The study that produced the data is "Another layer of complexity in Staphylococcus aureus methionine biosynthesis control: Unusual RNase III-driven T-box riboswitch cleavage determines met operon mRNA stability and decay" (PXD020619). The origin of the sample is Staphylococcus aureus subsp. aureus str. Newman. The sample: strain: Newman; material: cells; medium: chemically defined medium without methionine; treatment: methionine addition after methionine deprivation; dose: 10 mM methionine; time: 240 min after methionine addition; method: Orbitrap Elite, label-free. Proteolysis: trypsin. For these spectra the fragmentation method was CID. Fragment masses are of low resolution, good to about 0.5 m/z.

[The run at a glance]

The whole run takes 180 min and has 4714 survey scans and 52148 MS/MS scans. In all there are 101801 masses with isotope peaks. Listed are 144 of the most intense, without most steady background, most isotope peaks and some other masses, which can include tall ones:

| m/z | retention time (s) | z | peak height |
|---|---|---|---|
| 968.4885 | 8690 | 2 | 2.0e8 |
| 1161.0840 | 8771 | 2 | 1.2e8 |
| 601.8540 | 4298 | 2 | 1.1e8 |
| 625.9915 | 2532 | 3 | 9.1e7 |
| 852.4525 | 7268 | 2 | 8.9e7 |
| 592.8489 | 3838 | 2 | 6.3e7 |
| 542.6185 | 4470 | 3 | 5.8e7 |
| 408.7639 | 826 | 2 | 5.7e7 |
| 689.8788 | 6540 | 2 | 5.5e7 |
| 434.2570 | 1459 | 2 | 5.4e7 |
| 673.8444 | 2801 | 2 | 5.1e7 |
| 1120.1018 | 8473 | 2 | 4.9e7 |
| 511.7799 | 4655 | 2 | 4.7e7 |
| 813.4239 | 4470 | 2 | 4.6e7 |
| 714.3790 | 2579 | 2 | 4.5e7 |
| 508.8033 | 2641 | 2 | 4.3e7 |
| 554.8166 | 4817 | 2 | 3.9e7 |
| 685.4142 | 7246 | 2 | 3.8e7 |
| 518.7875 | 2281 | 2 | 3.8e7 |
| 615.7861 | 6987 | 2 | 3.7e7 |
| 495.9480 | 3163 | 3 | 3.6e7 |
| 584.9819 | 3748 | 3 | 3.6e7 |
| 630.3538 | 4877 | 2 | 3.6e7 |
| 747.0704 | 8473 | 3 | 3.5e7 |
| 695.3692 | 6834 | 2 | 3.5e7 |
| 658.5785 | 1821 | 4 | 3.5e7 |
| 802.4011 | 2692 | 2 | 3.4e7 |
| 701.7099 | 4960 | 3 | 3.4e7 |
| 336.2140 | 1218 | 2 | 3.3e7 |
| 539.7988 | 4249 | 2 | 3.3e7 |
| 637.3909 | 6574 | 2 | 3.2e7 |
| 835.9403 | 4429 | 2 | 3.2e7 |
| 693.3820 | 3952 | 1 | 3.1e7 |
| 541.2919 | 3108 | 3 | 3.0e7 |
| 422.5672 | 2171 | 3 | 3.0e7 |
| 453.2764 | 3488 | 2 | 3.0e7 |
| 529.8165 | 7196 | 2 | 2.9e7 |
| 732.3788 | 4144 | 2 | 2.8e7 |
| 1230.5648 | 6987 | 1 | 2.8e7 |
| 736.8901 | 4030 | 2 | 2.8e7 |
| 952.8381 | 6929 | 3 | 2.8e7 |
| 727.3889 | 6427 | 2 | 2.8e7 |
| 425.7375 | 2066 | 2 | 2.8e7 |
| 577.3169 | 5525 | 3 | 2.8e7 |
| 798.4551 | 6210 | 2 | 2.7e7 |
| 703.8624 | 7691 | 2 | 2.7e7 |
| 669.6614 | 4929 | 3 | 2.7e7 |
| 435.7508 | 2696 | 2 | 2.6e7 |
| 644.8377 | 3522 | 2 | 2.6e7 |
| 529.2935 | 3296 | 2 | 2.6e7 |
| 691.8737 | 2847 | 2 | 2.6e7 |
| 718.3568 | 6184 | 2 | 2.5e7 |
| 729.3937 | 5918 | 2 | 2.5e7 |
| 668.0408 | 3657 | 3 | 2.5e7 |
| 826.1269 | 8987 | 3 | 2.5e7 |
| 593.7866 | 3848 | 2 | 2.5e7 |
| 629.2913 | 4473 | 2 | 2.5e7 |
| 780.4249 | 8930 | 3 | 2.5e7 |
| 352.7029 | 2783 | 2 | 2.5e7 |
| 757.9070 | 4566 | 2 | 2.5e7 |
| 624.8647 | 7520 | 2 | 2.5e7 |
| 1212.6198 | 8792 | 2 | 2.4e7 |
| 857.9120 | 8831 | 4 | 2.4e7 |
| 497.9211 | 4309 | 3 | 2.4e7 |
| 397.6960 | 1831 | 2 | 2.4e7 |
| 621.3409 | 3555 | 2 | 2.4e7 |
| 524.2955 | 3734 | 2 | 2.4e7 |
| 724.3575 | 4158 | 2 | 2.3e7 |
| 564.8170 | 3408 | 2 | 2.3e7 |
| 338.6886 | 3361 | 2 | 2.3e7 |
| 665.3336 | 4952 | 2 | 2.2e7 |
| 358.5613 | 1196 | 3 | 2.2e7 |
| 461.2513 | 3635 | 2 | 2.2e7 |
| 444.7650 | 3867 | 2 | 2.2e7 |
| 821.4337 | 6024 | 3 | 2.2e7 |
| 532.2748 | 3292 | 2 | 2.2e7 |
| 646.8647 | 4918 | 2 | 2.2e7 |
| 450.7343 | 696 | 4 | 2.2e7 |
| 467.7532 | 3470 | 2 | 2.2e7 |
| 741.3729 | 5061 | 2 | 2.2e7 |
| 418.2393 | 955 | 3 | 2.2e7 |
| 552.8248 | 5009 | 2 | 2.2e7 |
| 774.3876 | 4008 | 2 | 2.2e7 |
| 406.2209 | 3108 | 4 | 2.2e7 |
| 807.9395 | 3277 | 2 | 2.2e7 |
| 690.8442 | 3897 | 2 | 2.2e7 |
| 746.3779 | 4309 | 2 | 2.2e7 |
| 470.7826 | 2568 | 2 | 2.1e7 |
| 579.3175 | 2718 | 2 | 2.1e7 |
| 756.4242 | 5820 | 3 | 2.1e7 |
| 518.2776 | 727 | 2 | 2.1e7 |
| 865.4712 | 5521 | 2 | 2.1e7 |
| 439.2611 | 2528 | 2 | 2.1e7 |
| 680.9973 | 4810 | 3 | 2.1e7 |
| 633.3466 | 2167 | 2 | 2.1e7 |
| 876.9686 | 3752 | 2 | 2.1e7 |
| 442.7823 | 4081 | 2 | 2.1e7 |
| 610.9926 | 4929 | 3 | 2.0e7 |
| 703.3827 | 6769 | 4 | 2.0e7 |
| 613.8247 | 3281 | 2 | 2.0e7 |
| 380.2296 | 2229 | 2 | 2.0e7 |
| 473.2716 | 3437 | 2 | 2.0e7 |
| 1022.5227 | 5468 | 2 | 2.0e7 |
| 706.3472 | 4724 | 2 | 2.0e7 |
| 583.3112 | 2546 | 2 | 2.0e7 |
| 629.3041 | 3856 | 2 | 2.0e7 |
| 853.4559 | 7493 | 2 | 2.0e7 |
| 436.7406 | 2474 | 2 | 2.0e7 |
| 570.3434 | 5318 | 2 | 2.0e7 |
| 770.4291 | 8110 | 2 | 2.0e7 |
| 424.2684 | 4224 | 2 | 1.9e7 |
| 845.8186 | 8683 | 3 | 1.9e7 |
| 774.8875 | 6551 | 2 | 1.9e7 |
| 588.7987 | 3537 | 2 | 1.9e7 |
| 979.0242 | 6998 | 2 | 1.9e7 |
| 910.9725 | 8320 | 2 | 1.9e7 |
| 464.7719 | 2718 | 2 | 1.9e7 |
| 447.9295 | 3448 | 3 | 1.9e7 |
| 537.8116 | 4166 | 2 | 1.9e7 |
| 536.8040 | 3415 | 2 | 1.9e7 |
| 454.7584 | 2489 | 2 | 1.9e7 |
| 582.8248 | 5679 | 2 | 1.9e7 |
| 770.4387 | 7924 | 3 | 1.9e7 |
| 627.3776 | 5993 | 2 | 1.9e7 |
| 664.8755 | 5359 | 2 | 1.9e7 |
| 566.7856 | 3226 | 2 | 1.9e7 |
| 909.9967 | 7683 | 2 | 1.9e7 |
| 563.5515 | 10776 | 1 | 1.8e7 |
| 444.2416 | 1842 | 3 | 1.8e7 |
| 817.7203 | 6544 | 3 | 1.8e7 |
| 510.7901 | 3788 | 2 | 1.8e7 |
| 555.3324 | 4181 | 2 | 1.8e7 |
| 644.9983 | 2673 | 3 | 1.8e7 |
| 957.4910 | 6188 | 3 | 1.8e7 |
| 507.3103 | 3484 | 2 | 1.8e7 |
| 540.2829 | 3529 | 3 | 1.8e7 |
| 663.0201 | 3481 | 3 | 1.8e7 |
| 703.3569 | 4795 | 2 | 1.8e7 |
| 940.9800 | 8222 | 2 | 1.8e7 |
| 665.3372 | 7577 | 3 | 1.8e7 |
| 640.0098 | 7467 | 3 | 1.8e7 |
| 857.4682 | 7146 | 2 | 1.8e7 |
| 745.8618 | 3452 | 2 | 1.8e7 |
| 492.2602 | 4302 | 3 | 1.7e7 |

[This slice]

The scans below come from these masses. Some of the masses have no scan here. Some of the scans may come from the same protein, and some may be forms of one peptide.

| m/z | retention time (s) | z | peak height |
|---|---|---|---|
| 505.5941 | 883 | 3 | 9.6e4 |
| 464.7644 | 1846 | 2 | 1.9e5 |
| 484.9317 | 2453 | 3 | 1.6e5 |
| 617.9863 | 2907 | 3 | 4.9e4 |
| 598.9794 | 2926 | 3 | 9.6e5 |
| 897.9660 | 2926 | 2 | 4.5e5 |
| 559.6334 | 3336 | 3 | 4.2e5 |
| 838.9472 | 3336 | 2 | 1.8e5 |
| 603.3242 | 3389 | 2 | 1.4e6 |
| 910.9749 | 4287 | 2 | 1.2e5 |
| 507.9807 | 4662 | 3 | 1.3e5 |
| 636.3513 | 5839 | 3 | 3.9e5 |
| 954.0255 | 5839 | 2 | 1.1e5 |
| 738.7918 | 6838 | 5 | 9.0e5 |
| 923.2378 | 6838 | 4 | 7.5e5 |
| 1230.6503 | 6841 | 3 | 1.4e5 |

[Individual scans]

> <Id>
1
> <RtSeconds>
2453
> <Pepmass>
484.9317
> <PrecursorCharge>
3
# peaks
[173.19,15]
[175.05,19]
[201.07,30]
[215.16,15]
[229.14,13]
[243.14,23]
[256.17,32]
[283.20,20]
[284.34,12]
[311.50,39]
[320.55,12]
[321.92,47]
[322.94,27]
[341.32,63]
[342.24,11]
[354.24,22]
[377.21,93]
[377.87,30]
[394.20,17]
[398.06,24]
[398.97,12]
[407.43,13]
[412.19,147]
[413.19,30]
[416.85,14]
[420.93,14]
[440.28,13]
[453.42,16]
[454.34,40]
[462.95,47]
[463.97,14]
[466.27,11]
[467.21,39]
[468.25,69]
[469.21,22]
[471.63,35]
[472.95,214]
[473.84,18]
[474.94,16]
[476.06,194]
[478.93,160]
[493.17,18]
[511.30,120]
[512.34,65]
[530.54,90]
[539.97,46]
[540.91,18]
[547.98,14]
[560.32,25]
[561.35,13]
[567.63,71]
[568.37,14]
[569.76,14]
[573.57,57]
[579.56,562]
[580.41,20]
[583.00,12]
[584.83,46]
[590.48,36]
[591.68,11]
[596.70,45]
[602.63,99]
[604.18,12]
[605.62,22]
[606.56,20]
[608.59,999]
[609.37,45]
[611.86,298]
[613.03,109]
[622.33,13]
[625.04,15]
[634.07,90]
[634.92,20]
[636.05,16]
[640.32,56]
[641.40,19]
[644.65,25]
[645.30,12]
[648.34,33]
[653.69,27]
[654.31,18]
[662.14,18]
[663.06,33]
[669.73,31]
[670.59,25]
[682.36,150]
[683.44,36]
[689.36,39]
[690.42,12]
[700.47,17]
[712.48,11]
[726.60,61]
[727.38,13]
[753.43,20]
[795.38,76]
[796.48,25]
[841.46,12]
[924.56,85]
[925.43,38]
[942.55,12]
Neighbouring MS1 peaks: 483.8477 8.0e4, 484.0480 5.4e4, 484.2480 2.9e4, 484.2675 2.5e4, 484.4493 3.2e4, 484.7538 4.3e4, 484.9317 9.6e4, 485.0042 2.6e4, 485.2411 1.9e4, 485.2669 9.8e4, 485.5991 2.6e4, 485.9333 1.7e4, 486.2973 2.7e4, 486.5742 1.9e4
Peak labels: y3 +GHK at 341.32, y4 +A at 412.19, y5 +V at 511.30, y6 +E at 640.32, y7 +L at 753.43, y7++ at 377.21, b6-H2O at 682.36, b8-H2O at 924.56, a2 at 201.07, precursor-H2O+++ at 478.93, y4 isotope at 413.19, y6 isotope at 641.40, b6-H2O isotope at 683.44, b8-H2O isotope at 925.43
ID: EVSRLDLEVAGHK
Probability correct: 0.99
From: Polyribonucleotide nucleotidyltransferase (pnp, A6QGH3)

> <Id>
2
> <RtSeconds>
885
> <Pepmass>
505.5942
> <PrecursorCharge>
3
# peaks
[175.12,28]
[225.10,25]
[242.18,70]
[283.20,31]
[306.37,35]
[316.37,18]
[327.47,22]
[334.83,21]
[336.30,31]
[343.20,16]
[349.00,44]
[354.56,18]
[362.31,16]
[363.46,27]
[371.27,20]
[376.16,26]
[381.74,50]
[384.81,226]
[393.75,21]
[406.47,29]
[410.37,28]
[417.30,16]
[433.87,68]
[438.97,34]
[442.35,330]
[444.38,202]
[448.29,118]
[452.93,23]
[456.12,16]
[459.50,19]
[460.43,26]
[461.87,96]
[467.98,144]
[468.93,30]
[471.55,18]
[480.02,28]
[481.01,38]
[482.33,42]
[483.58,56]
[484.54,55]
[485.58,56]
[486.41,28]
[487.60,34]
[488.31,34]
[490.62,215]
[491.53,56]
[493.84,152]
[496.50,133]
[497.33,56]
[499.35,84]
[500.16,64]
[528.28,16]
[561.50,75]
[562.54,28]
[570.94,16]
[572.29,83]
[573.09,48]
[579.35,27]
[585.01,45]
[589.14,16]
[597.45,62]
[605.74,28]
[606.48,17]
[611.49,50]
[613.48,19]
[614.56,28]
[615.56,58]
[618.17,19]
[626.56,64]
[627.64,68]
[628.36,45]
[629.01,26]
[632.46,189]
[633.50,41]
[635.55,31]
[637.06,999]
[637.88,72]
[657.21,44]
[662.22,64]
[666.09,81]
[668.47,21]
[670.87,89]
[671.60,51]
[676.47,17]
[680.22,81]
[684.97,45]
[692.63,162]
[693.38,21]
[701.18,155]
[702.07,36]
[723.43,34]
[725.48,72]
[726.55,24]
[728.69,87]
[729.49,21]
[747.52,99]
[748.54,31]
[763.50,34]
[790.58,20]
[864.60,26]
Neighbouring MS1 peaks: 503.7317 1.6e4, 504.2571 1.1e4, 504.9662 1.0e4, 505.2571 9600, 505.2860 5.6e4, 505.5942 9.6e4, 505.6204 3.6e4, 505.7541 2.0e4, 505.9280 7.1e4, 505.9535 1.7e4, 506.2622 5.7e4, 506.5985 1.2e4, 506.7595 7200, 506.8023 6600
Peak labels: y1 +R at 175.12, y5 at 561.50, y6 +A at 632.46, y7 +D at 747.52, y13++ at 680.22, b4 at 499.35, b7++ +PGD at 384.81, b8++ +D at 442.35, b13++ or y13-H2O++ at 670.87, y5 isotope at 562.54, y6 isotope at 633.50, y7 isotope at 748.54
ID: REGRPGDDATLTAR
Probability correct: 0.99
From: Polyribonucleotide nucleotidyltransferase (pnp, A6QGH3)

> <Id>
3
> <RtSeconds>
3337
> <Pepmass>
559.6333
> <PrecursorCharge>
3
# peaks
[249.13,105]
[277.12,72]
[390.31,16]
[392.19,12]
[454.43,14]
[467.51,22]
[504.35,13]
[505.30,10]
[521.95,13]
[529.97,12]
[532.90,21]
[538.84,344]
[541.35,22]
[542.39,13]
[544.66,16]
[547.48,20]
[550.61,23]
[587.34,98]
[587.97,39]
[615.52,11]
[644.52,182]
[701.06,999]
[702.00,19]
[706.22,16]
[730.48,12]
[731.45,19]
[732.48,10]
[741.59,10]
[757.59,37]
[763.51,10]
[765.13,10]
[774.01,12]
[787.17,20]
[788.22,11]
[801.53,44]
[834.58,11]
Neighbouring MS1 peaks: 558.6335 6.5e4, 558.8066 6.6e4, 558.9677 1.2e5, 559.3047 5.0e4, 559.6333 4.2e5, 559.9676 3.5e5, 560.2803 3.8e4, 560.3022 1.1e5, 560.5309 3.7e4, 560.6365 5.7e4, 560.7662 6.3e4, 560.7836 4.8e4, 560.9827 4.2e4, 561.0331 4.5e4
Peak labels: y9++ at 538.84, y10++ +P at 587.34, y11++ +N at 644.52, y12++ +I at 701.06, y13++ +I at 757.59, b2 +YI at 277.12, b7 at 801.53, a2 at 249.13
ID: YIINPTVEEKEVSR
Probability correct: 0.99
From: Polyribonucleotide nucleotidyltransferase (pnp, A6QGH3)

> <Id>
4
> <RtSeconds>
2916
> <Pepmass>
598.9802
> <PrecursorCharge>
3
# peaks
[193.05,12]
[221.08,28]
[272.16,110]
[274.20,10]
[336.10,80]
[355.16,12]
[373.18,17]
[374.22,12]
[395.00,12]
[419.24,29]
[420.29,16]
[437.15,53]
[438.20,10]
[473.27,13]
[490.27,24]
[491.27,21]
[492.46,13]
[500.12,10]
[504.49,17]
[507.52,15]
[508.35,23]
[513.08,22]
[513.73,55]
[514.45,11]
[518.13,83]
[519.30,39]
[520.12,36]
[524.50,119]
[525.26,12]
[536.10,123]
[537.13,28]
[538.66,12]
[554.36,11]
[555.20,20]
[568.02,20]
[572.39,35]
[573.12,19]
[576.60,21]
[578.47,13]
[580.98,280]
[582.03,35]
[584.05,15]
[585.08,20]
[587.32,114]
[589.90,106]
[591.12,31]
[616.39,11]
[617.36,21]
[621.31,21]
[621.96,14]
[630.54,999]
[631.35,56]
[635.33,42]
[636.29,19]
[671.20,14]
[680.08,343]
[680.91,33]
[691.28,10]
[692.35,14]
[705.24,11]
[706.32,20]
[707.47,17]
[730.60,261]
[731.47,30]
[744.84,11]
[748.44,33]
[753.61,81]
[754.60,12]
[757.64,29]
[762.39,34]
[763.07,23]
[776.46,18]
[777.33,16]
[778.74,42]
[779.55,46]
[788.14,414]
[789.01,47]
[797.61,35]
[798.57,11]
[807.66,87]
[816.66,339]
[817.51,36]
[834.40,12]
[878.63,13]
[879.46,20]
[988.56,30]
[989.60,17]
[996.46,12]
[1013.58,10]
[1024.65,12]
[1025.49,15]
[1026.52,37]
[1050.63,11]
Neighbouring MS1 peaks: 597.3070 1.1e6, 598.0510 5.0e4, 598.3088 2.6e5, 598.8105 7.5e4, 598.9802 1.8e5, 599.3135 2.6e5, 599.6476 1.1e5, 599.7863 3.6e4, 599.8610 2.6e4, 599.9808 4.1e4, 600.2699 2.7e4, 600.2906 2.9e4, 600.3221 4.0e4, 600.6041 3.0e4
Peak labels: y2 +PR at 272.16, y10++ at 524.50, y11++ +L at 580.98, y12++ +V at 630.54, y13++ +V at 680.08, y14++ +T at 730.60, y15++ +D at 788.14, y16++ +G at 816.66, b2 +YG at 221.08, b3 +D at 336.10, b4 +T at 437.15, b5 +V at 536.10, b6 +V at 635.33, b7 +L at 748.44, b15++ at 762.39, y16-H2O++ at 807.66, b4-H2O at 419.24, b5-H2O at 518.13, b6-H2O at 617.36, b15-H2O++ at 753.61, b4 isotope at 438.20, b5 isotope at 537.13, b6 isotope at 636.29
ID: YGDTVVLSTATASKEPR
Probability correct: 0.99
From: Polyribonucleotide nucleotidyltransferase (pnp, A6QGH3)

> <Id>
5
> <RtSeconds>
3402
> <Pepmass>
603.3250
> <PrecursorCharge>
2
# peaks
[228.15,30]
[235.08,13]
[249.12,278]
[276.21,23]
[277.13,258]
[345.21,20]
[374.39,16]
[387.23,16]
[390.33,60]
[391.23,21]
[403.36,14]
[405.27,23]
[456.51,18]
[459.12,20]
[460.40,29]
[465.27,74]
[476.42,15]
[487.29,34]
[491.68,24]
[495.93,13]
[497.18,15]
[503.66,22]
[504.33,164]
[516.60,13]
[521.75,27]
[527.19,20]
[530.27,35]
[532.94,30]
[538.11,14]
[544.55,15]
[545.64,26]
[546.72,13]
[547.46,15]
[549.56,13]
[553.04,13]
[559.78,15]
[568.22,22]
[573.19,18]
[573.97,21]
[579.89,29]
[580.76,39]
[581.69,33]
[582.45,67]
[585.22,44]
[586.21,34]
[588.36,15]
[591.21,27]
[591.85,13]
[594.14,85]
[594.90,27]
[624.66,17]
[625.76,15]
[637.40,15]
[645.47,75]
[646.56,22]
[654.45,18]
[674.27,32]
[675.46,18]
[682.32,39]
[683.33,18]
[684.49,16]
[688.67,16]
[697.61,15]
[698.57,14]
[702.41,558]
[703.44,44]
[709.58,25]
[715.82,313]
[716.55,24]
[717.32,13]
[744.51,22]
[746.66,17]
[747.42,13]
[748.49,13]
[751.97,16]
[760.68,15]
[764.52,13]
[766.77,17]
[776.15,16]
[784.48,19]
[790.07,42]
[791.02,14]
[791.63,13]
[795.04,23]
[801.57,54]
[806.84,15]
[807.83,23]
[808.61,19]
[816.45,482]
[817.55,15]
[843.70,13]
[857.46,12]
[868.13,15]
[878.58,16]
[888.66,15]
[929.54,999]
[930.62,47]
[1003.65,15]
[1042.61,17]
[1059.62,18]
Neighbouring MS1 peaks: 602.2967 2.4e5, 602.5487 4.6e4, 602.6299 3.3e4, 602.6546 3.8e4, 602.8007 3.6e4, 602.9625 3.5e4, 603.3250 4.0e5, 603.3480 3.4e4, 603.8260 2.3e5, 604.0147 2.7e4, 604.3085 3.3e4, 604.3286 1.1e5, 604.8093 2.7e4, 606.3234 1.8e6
Compared with scan 3, this peptide measures about 471.24 Da lighter. Recurring here: scan 3's b2 and b7. Shifted by that mass, divided by the ion's charge: that scan's y12++ to 465.27 (y8++ here).
Peak labels: y2 +EK at 276.21, y3 +E at 405.27, y6 +PTV at 702.41, y7 +N at 816.45, y8 +I at 929.54, y8++ at 465.27, b2 +YI at 277.13, b3 +I at 390.33, b7 at 801.57, a2 at 249.12, y4 or b4 at 504.33, precursor-H2O++ at 594.14, b3 isotope at 391.23, y6 isotope at 703.44, y7 isotope at 817.55
ID: YIINPTVEEK
Probability correct: 0.99
From: Polyribonucleotide nucleotidyltransferase (pnp, A6QGH3)

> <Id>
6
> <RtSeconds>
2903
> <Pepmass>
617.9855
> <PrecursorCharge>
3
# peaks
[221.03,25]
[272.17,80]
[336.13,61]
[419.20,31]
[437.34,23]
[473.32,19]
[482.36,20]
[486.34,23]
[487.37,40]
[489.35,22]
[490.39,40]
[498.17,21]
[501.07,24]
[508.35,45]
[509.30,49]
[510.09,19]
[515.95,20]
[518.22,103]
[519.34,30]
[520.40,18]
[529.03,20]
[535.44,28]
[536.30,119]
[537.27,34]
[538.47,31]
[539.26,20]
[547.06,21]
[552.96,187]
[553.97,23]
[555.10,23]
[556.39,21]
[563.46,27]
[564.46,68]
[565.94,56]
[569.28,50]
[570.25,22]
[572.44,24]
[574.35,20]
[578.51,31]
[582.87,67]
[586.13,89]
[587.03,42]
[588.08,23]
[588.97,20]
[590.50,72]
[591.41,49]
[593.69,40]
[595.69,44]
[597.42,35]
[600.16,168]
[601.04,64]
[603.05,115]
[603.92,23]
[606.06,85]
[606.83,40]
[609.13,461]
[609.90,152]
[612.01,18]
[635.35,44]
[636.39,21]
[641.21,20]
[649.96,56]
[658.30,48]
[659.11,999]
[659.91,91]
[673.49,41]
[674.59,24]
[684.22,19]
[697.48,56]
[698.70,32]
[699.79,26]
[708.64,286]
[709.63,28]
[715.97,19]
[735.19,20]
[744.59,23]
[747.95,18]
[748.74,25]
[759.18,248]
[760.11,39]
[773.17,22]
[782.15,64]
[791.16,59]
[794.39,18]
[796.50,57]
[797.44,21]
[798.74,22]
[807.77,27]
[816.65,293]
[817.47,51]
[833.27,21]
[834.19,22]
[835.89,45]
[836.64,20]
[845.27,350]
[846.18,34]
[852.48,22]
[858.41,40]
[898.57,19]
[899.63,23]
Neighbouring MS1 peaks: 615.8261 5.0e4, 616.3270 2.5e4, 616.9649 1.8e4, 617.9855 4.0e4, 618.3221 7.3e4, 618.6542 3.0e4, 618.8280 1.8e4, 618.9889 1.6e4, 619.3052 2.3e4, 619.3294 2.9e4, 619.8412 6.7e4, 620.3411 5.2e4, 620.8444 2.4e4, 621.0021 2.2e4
Peak labels: y2 +PR at 272.17, y4 +K[Carbamidomethyl]E at 586.13, y10++ at 552.96, y11++ +L at 609.13, y12++ +V at 659.11, y13++ +V at 708.64, y14++ +T at 759.18, y15++ +D at 816.65, b2 +YG at 221.03, b3 +D at 336.13, b5 +TV at 536.30, b6 +V at 635.35, b5-H2O at 518.22, y7 or y16++ at 845.27, b5-H2O isotope at 519.34, b5 isotope at 537.27, y4 isotope at 587.03, b6 isotope at 636.39
ID: YGDTVVLSTATASK[Carbamidomethyl]EPR
Probability correct: 0.50
Lower-ranked matches: YGDTVVLSTATASKE[Carbamidomethyl]PR (0.25)
Too few site-determining ions to place the modification firmly.
From: Polyribonucleotide nucleotidyltransferase (pnp, A6QGH3), if the peptide is right

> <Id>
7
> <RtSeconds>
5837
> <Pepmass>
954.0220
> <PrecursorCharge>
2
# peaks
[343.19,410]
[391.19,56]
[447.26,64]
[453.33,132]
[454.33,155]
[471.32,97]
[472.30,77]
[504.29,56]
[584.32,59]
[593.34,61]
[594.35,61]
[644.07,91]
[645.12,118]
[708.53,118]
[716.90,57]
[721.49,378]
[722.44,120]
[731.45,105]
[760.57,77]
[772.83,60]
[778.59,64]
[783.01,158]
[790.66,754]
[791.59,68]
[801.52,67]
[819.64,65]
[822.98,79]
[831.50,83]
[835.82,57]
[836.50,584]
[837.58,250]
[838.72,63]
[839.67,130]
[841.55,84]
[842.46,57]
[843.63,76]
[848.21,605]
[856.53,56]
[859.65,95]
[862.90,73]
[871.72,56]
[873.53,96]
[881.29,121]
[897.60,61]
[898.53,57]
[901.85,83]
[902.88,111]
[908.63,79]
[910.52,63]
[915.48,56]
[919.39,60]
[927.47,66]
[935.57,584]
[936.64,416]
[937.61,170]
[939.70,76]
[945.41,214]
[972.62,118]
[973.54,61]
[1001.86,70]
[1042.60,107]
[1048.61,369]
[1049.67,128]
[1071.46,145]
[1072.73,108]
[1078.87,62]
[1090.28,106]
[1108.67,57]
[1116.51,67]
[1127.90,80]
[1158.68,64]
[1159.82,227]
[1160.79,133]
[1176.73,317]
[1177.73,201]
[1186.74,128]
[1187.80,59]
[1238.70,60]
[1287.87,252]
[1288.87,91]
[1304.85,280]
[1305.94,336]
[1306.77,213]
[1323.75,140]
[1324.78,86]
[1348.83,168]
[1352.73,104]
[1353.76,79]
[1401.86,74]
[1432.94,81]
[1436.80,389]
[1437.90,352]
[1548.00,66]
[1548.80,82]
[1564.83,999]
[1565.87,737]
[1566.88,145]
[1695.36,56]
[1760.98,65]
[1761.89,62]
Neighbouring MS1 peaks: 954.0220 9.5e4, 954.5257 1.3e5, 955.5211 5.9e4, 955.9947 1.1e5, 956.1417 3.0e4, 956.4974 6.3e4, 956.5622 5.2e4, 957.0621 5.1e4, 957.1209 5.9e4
Peak labels: y3 +PVK at 343.19, y4 +Q at 471.32, y5 +I at 584.32, y6 +H at 721.49, y7 +D at 836.50, y8 +V at 935.57, y9 +I at 1048.61, y10 +Q at 1176.73, y11 +Q at 1304.85, y12 +Q at 1432.94, y12++ at 716.90, y13++ +F at 790.66, y14++ +D at 848.21, y15++ +V at 897.60, b6 at 731.45, b7 +Q at 859.65, b8 +I at 972.62, b10 +VD at 1186.74, b11 +H at 1323.75, b12 +I at 1436.80, b13 +Q at 1564.83, b13++ at 783.01, b15 +PV at 1760.98, y4-H2O at 453.33, y4-NH3 at 454.33, y11-H2O++ at 644.07, b7-H2O at 841.55, a4 at 447.26, a7 at 831.50, y6 isotope at 722.44, y7 isotope at 837.58, y8 isotope at 936.64, b8 isotope at 973.54, y9 isotope at 1049.67, y10 isotope at 1177.73, b10 isotope at 1187.80, b11 isotope at 1324.78, b12 isotope at 1437.90, b13 isotope at 1565.87, b15 isotope at 1761.89
ID: LVDFQQQIVDHIQPVK
Probability correct: 0.99
From: Polyribonucleotide nucleotidyltransferase (pnp, A6QGH3)

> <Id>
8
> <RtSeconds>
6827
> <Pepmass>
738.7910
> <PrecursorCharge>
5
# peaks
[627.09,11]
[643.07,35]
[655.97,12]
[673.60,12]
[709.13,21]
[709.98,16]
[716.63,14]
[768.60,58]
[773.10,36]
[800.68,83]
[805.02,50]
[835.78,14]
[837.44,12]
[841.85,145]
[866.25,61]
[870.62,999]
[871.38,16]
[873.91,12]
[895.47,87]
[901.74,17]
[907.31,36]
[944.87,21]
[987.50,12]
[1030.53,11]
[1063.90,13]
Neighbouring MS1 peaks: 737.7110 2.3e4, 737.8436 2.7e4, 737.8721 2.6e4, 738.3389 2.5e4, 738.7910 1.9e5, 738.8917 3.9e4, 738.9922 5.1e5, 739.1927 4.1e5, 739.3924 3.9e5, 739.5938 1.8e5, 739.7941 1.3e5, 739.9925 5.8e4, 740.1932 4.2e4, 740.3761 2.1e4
Peak labels: y11++ at 643.07, y13++ +FI at 773.10
ID: LVDFQQQIVDHIQPVKQEFIPAERDEALVER
Probability correct: 0.90
From: Polyribonucleotide nucleotidyltransferase (pnp, A6QGH3)

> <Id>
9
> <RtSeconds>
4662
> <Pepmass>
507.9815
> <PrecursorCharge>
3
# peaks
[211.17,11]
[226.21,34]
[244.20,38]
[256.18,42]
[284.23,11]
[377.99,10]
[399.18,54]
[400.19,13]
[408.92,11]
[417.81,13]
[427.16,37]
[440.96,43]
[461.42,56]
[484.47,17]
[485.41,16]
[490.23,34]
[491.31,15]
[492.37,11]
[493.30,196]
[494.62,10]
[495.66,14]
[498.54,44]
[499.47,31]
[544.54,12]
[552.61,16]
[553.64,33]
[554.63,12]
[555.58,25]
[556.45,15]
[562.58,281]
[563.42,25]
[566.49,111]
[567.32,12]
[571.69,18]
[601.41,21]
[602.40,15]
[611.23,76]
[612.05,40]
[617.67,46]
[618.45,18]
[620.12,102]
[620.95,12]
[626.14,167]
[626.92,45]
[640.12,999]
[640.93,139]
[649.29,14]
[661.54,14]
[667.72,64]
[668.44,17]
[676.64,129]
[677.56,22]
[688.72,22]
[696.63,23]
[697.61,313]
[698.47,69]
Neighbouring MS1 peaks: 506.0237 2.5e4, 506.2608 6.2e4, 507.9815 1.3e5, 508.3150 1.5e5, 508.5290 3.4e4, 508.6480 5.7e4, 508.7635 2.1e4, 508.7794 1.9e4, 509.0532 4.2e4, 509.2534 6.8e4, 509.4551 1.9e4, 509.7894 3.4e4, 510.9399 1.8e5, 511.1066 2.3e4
Peak labels: y2 +PK at 244.20, y5 +PLF at 601.41, y9++ at 562.58, y10++ +D at 620.12, y11++ +I at 676.64, b3 +[Carbamidomethyl]-LID at 399.18, b7++ at 461.42, b9++ +PL at 566.49, b10++ +F at 640.12, y2-H2O at 226.21, a2 at 256.18, b3 isotope at 400.19
ID: [Carbamidomethyl]-LIDRPIRPLFPK
Probability correct: 0.85
From: Polyribonucleotide nucleotidyltransferase (pnp, A6QGH3)

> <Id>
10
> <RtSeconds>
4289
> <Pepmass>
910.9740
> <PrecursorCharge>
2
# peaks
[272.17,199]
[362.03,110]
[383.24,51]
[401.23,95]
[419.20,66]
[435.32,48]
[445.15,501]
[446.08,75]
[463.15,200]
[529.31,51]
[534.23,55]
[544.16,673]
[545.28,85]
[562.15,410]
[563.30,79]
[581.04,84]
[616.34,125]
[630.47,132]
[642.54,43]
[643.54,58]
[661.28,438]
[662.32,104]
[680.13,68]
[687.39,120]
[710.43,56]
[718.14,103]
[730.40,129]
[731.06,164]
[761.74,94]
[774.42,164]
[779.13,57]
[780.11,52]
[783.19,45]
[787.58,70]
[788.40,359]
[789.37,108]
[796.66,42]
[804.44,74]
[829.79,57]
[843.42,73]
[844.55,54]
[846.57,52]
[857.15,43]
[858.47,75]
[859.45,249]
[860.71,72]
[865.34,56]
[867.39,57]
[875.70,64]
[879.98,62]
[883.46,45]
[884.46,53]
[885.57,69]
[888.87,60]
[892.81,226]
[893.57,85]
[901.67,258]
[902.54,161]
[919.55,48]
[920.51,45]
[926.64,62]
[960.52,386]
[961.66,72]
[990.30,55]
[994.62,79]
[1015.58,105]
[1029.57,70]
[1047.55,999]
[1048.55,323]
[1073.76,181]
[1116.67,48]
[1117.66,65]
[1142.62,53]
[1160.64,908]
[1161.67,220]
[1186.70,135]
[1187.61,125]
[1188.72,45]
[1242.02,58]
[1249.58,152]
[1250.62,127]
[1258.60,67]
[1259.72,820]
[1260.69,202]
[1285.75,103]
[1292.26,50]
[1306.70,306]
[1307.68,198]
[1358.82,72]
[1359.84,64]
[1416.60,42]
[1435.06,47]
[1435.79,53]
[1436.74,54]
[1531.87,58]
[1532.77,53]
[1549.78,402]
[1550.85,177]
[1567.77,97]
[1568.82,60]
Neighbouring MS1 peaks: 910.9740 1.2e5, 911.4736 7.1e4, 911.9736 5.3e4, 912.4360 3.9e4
Against scan 4, this peptide measures about 26.01 Da heavier. The peaks in common include scan 4's y2, y11++, y12++ and y14++. Moved by the same mass: that scan's b3 to 362.03, b4 to 463.15, b5 to 562.15, b6 to 661.28, b7 to 774.42.
Peak labels: y2 +PR at 272.17, y3 +E at 401.23, y4 +K at 529.31, y5 +S at 616.34, y6 +A at 687.39, y7 +T at 788.40, y8 +A at 859.45, y9 +T at 960.52, y10 +S at 1047.55, y11 +L at 1160.64, y11++ at 581.04, y12 +V at 1259.72, y12++ at 630.47, y13 +V at 1358.82, y14++ +T at 730.40, b3 +[Delta:H(2)C(2)]-YGD at 362.03, b4 +T at 463.15, b5 +V at 562.15, b6 +V at 661.28, b7 +L at 774.42, b15 at 1549.78, y3-H2O at 383.24, y10-H2O at 1029.57, y11-H2O at 1142.62, b4-H2O at 445.15, b5-H2O at 544.16, b8-H2O at 843.42, b10-H2O at 1015.58, b11-H2O at 1116.67, b15-H2O at 1531.87, a5 at 534.23, b4-H2O isotope at 446.08, b5-H2O isotope at 545.28, b5 isotope at 563.30, b6 isotope at 662.32, y7 isotope at 789.37, y9 isotope at 961.66, y10 isotope at 1048.55, y11 isotope at 1161.67, y12 isotope at 1260.69, y13 isotope at 1359.84, b15 isotope at 1550.85
ID: [Delta:H(2)C(2)]-YGDTVVLSTATASKEPR
Probability correct: 0.90
From: Polyribonucleotide nucleotidyltransferase (pnp, A6QGH3)

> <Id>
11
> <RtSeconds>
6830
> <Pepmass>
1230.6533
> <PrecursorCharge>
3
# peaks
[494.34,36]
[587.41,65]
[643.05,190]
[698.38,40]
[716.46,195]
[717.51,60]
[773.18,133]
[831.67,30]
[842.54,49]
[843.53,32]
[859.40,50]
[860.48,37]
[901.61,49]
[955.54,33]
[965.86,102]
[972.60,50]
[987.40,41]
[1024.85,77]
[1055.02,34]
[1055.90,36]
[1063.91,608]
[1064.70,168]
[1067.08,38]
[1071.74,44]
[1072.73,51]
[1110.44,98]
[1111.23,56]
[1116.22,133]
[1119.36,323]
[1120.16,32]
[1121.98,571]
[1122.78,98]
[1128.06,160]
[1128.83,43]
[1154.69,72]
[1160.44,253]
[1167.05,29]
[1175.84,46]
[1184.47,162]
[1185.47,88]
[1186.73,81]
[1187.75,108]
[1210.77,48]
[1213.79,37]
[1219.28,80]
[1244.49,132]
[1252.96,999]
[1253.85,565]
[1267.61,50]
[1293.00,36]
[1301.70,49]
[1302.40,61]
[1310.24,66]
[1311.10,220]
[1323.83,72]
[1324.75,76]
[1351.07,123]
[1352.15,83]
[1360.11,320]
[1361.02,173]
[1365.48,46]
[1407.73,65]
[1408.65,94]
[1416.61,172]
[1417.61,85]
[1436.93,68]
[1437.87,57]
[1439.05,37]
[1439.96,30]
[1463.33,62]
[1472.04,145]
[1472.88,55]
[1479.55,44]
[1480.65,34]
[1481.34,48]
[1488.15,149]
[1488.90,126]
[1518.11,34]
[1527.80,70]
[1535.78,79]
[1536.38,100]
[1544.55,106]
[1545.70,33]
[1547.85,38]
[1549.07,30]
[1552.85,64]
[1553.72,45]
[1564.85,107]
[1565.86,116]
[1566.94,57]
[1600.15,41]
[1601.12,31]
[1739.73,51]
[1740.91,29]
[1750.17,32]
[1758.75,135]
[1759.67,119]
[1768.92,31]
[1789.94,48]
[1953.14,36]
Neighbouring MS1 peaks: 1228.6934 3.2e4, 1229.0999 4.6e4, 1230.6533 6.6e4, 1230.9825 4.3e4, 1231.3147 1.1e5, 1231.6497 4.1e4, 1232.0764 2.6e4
Against scan 7, this peptide measures about 1782.91 Da heavier. Recurring here: that scan's b7, b8, b10, b11, b12 and b13.
Peak labels: y5 at 587.41, y6 +E at 716.46, y10 at 1187.75, y11++ +P at 643.05, y13++ +FI at 773.18, y15++ +QE at 901.61, y16++ +K at 965.86, y18++ +PV at 1063.91, y19++ +Q at 1128.06, y20++ +I at 1184.47, y21++ +H at 1252.96, y22++ +D at 1310.24, y23++ +V at 1360.11, y24++ +I at 1416.61, y26++ +QQ at 1544.55, y28+++ +FQ at 1121.98, b7 at 859.40, b8 +I at 972.60, b9 +V at 1071.74, b10 +D at 1186.73, b11 +H at 1323.83, b12 +I at 1436.93, b13 +Q at 1564.85, b25++ at 1488.15, b30++ at 1758.75, y6-H2O at 698.38, y11-NH3 at 1267.61, y13-NH3 at 1527.80, b8-NH3 at 955.54, b13-NH3 at 1547.85, y6 isotope at 717.51, b12 isotope at 1437.87, b13 isotope at 1565.86
ID: LVDFQQQIVDHIQPVKQEFIPAERDEALVER
Probability correct: 0.99
From: Polyribonucleotide nucleotidyltransferase (pnp, A6QGH3)

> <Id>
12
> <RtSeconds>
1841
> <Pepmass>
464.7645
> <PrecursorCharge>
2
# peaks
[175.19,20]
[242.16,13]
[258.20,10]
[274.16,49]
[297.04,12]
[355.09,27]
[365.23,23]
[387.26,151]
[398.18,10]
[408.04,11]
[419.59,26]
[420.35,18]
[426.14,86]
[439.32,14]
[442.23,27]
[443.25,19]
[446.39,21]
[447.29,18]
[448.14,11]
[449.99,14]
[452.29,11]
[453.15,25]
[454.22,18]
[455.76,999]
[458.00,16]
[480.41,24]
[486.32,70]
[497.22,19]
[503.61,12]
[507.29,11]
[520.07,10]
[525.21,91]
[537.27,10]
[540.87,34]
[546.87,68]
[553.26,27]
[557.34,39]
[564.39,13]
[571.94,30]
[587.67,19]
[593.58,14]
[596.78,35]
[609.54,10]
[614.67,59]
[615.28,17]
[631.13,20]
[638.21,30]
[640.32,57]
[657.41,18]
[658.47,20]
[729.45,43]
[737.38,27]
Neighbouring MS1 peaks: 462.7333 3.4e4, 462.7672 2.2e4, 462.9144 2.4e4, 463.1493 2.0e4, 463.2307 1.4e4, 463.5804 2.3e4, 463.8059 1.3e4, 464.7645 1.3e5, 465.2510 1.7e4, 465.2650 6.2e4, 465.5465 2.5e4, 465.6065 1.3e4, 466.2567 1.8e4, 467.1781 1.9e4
Peak labels: y2 +VR at 274.16, y3 +L at 387.26, y4 +V at 486.32, y5 +A at 557.34, y7 +N[Deamidated]G at 729.45, y7++ at 365.23, b4-NH3 at 355.09, b5-NH3 at 426.14, b6-NH3 at 525.21, b7-NH3 at 638.21, b8-NH3 at 737.38, precursor-H2O++ at 455.76
ID: QAN[Deamidated]GAVLVR
Probability correct: 0.95
From: Polyribonucleotide nucleotidyltransferase (pnp, A6QGH3)

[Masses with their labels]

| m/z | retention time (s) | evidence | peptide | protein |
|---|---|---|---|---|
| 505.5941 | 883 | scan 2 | REGRPGDDATLTAR | pnp |
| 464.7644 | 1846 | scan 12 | QAN[Deamidated]GAVLVR | pnp |
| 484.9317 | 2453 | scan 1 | EVSRLDLEVAGHK | pnp |
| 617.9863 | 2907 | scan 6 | YGDTVVLSTATASK[Carbamidomethyl]EPR (only a guess) | pnp, if the peptide is right |
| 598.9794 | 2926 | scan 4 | YGDTVVLSTATASKEPR | pnp |
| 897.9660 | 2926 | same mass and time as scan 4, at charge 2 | YGDTVVLSTATASKEPR | pnp |
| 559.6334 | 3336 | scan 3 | YIINPTVEEKEVSR | pnp |
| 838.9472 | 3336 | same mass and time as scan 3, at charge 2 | YIINPTVEEKEVSR | pnp |
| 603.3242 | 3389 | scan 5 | YIINPTVEEK | pnp |
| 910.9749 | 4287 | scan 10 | [Delta:H(2)C(2)]-YGDTVVLSTATASKEPR | pnp |
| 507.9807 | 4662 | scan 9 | [Carbamidomethyl]-LIDRPIRPLFPK | pnp |
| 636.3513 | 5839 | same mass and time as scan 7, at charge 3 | LVDFQQQIVDHIQPVK | pnp |
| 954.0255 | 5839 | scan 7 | LVDFQQQIVDHIQPVK | pnp |
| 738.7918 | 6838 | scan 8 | LVDFQQQIVDHIQPVKQEFIPAERDEALVER | pnp |
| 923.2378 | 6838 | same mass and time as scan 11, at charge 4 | LVDFQQQIVDHIQPVKQEFIPAERDEALVER | pnp |
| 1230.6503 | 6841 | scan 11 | LVDFQQQIVDHIQPVKQEFIPAERDEALVER | pnp |

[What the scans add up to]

- Scans 1, 2, 3, 4, 5, 7, 8, 9, 10, 11 and 12: 9 peptides of Polyribonucleotide nucleotidyltransferase (pnp, A6QGH3). These scans cover residues 27-52, 80-105, 161-183 and 215-245 of its 698 residues. Scan 6 may belong here too.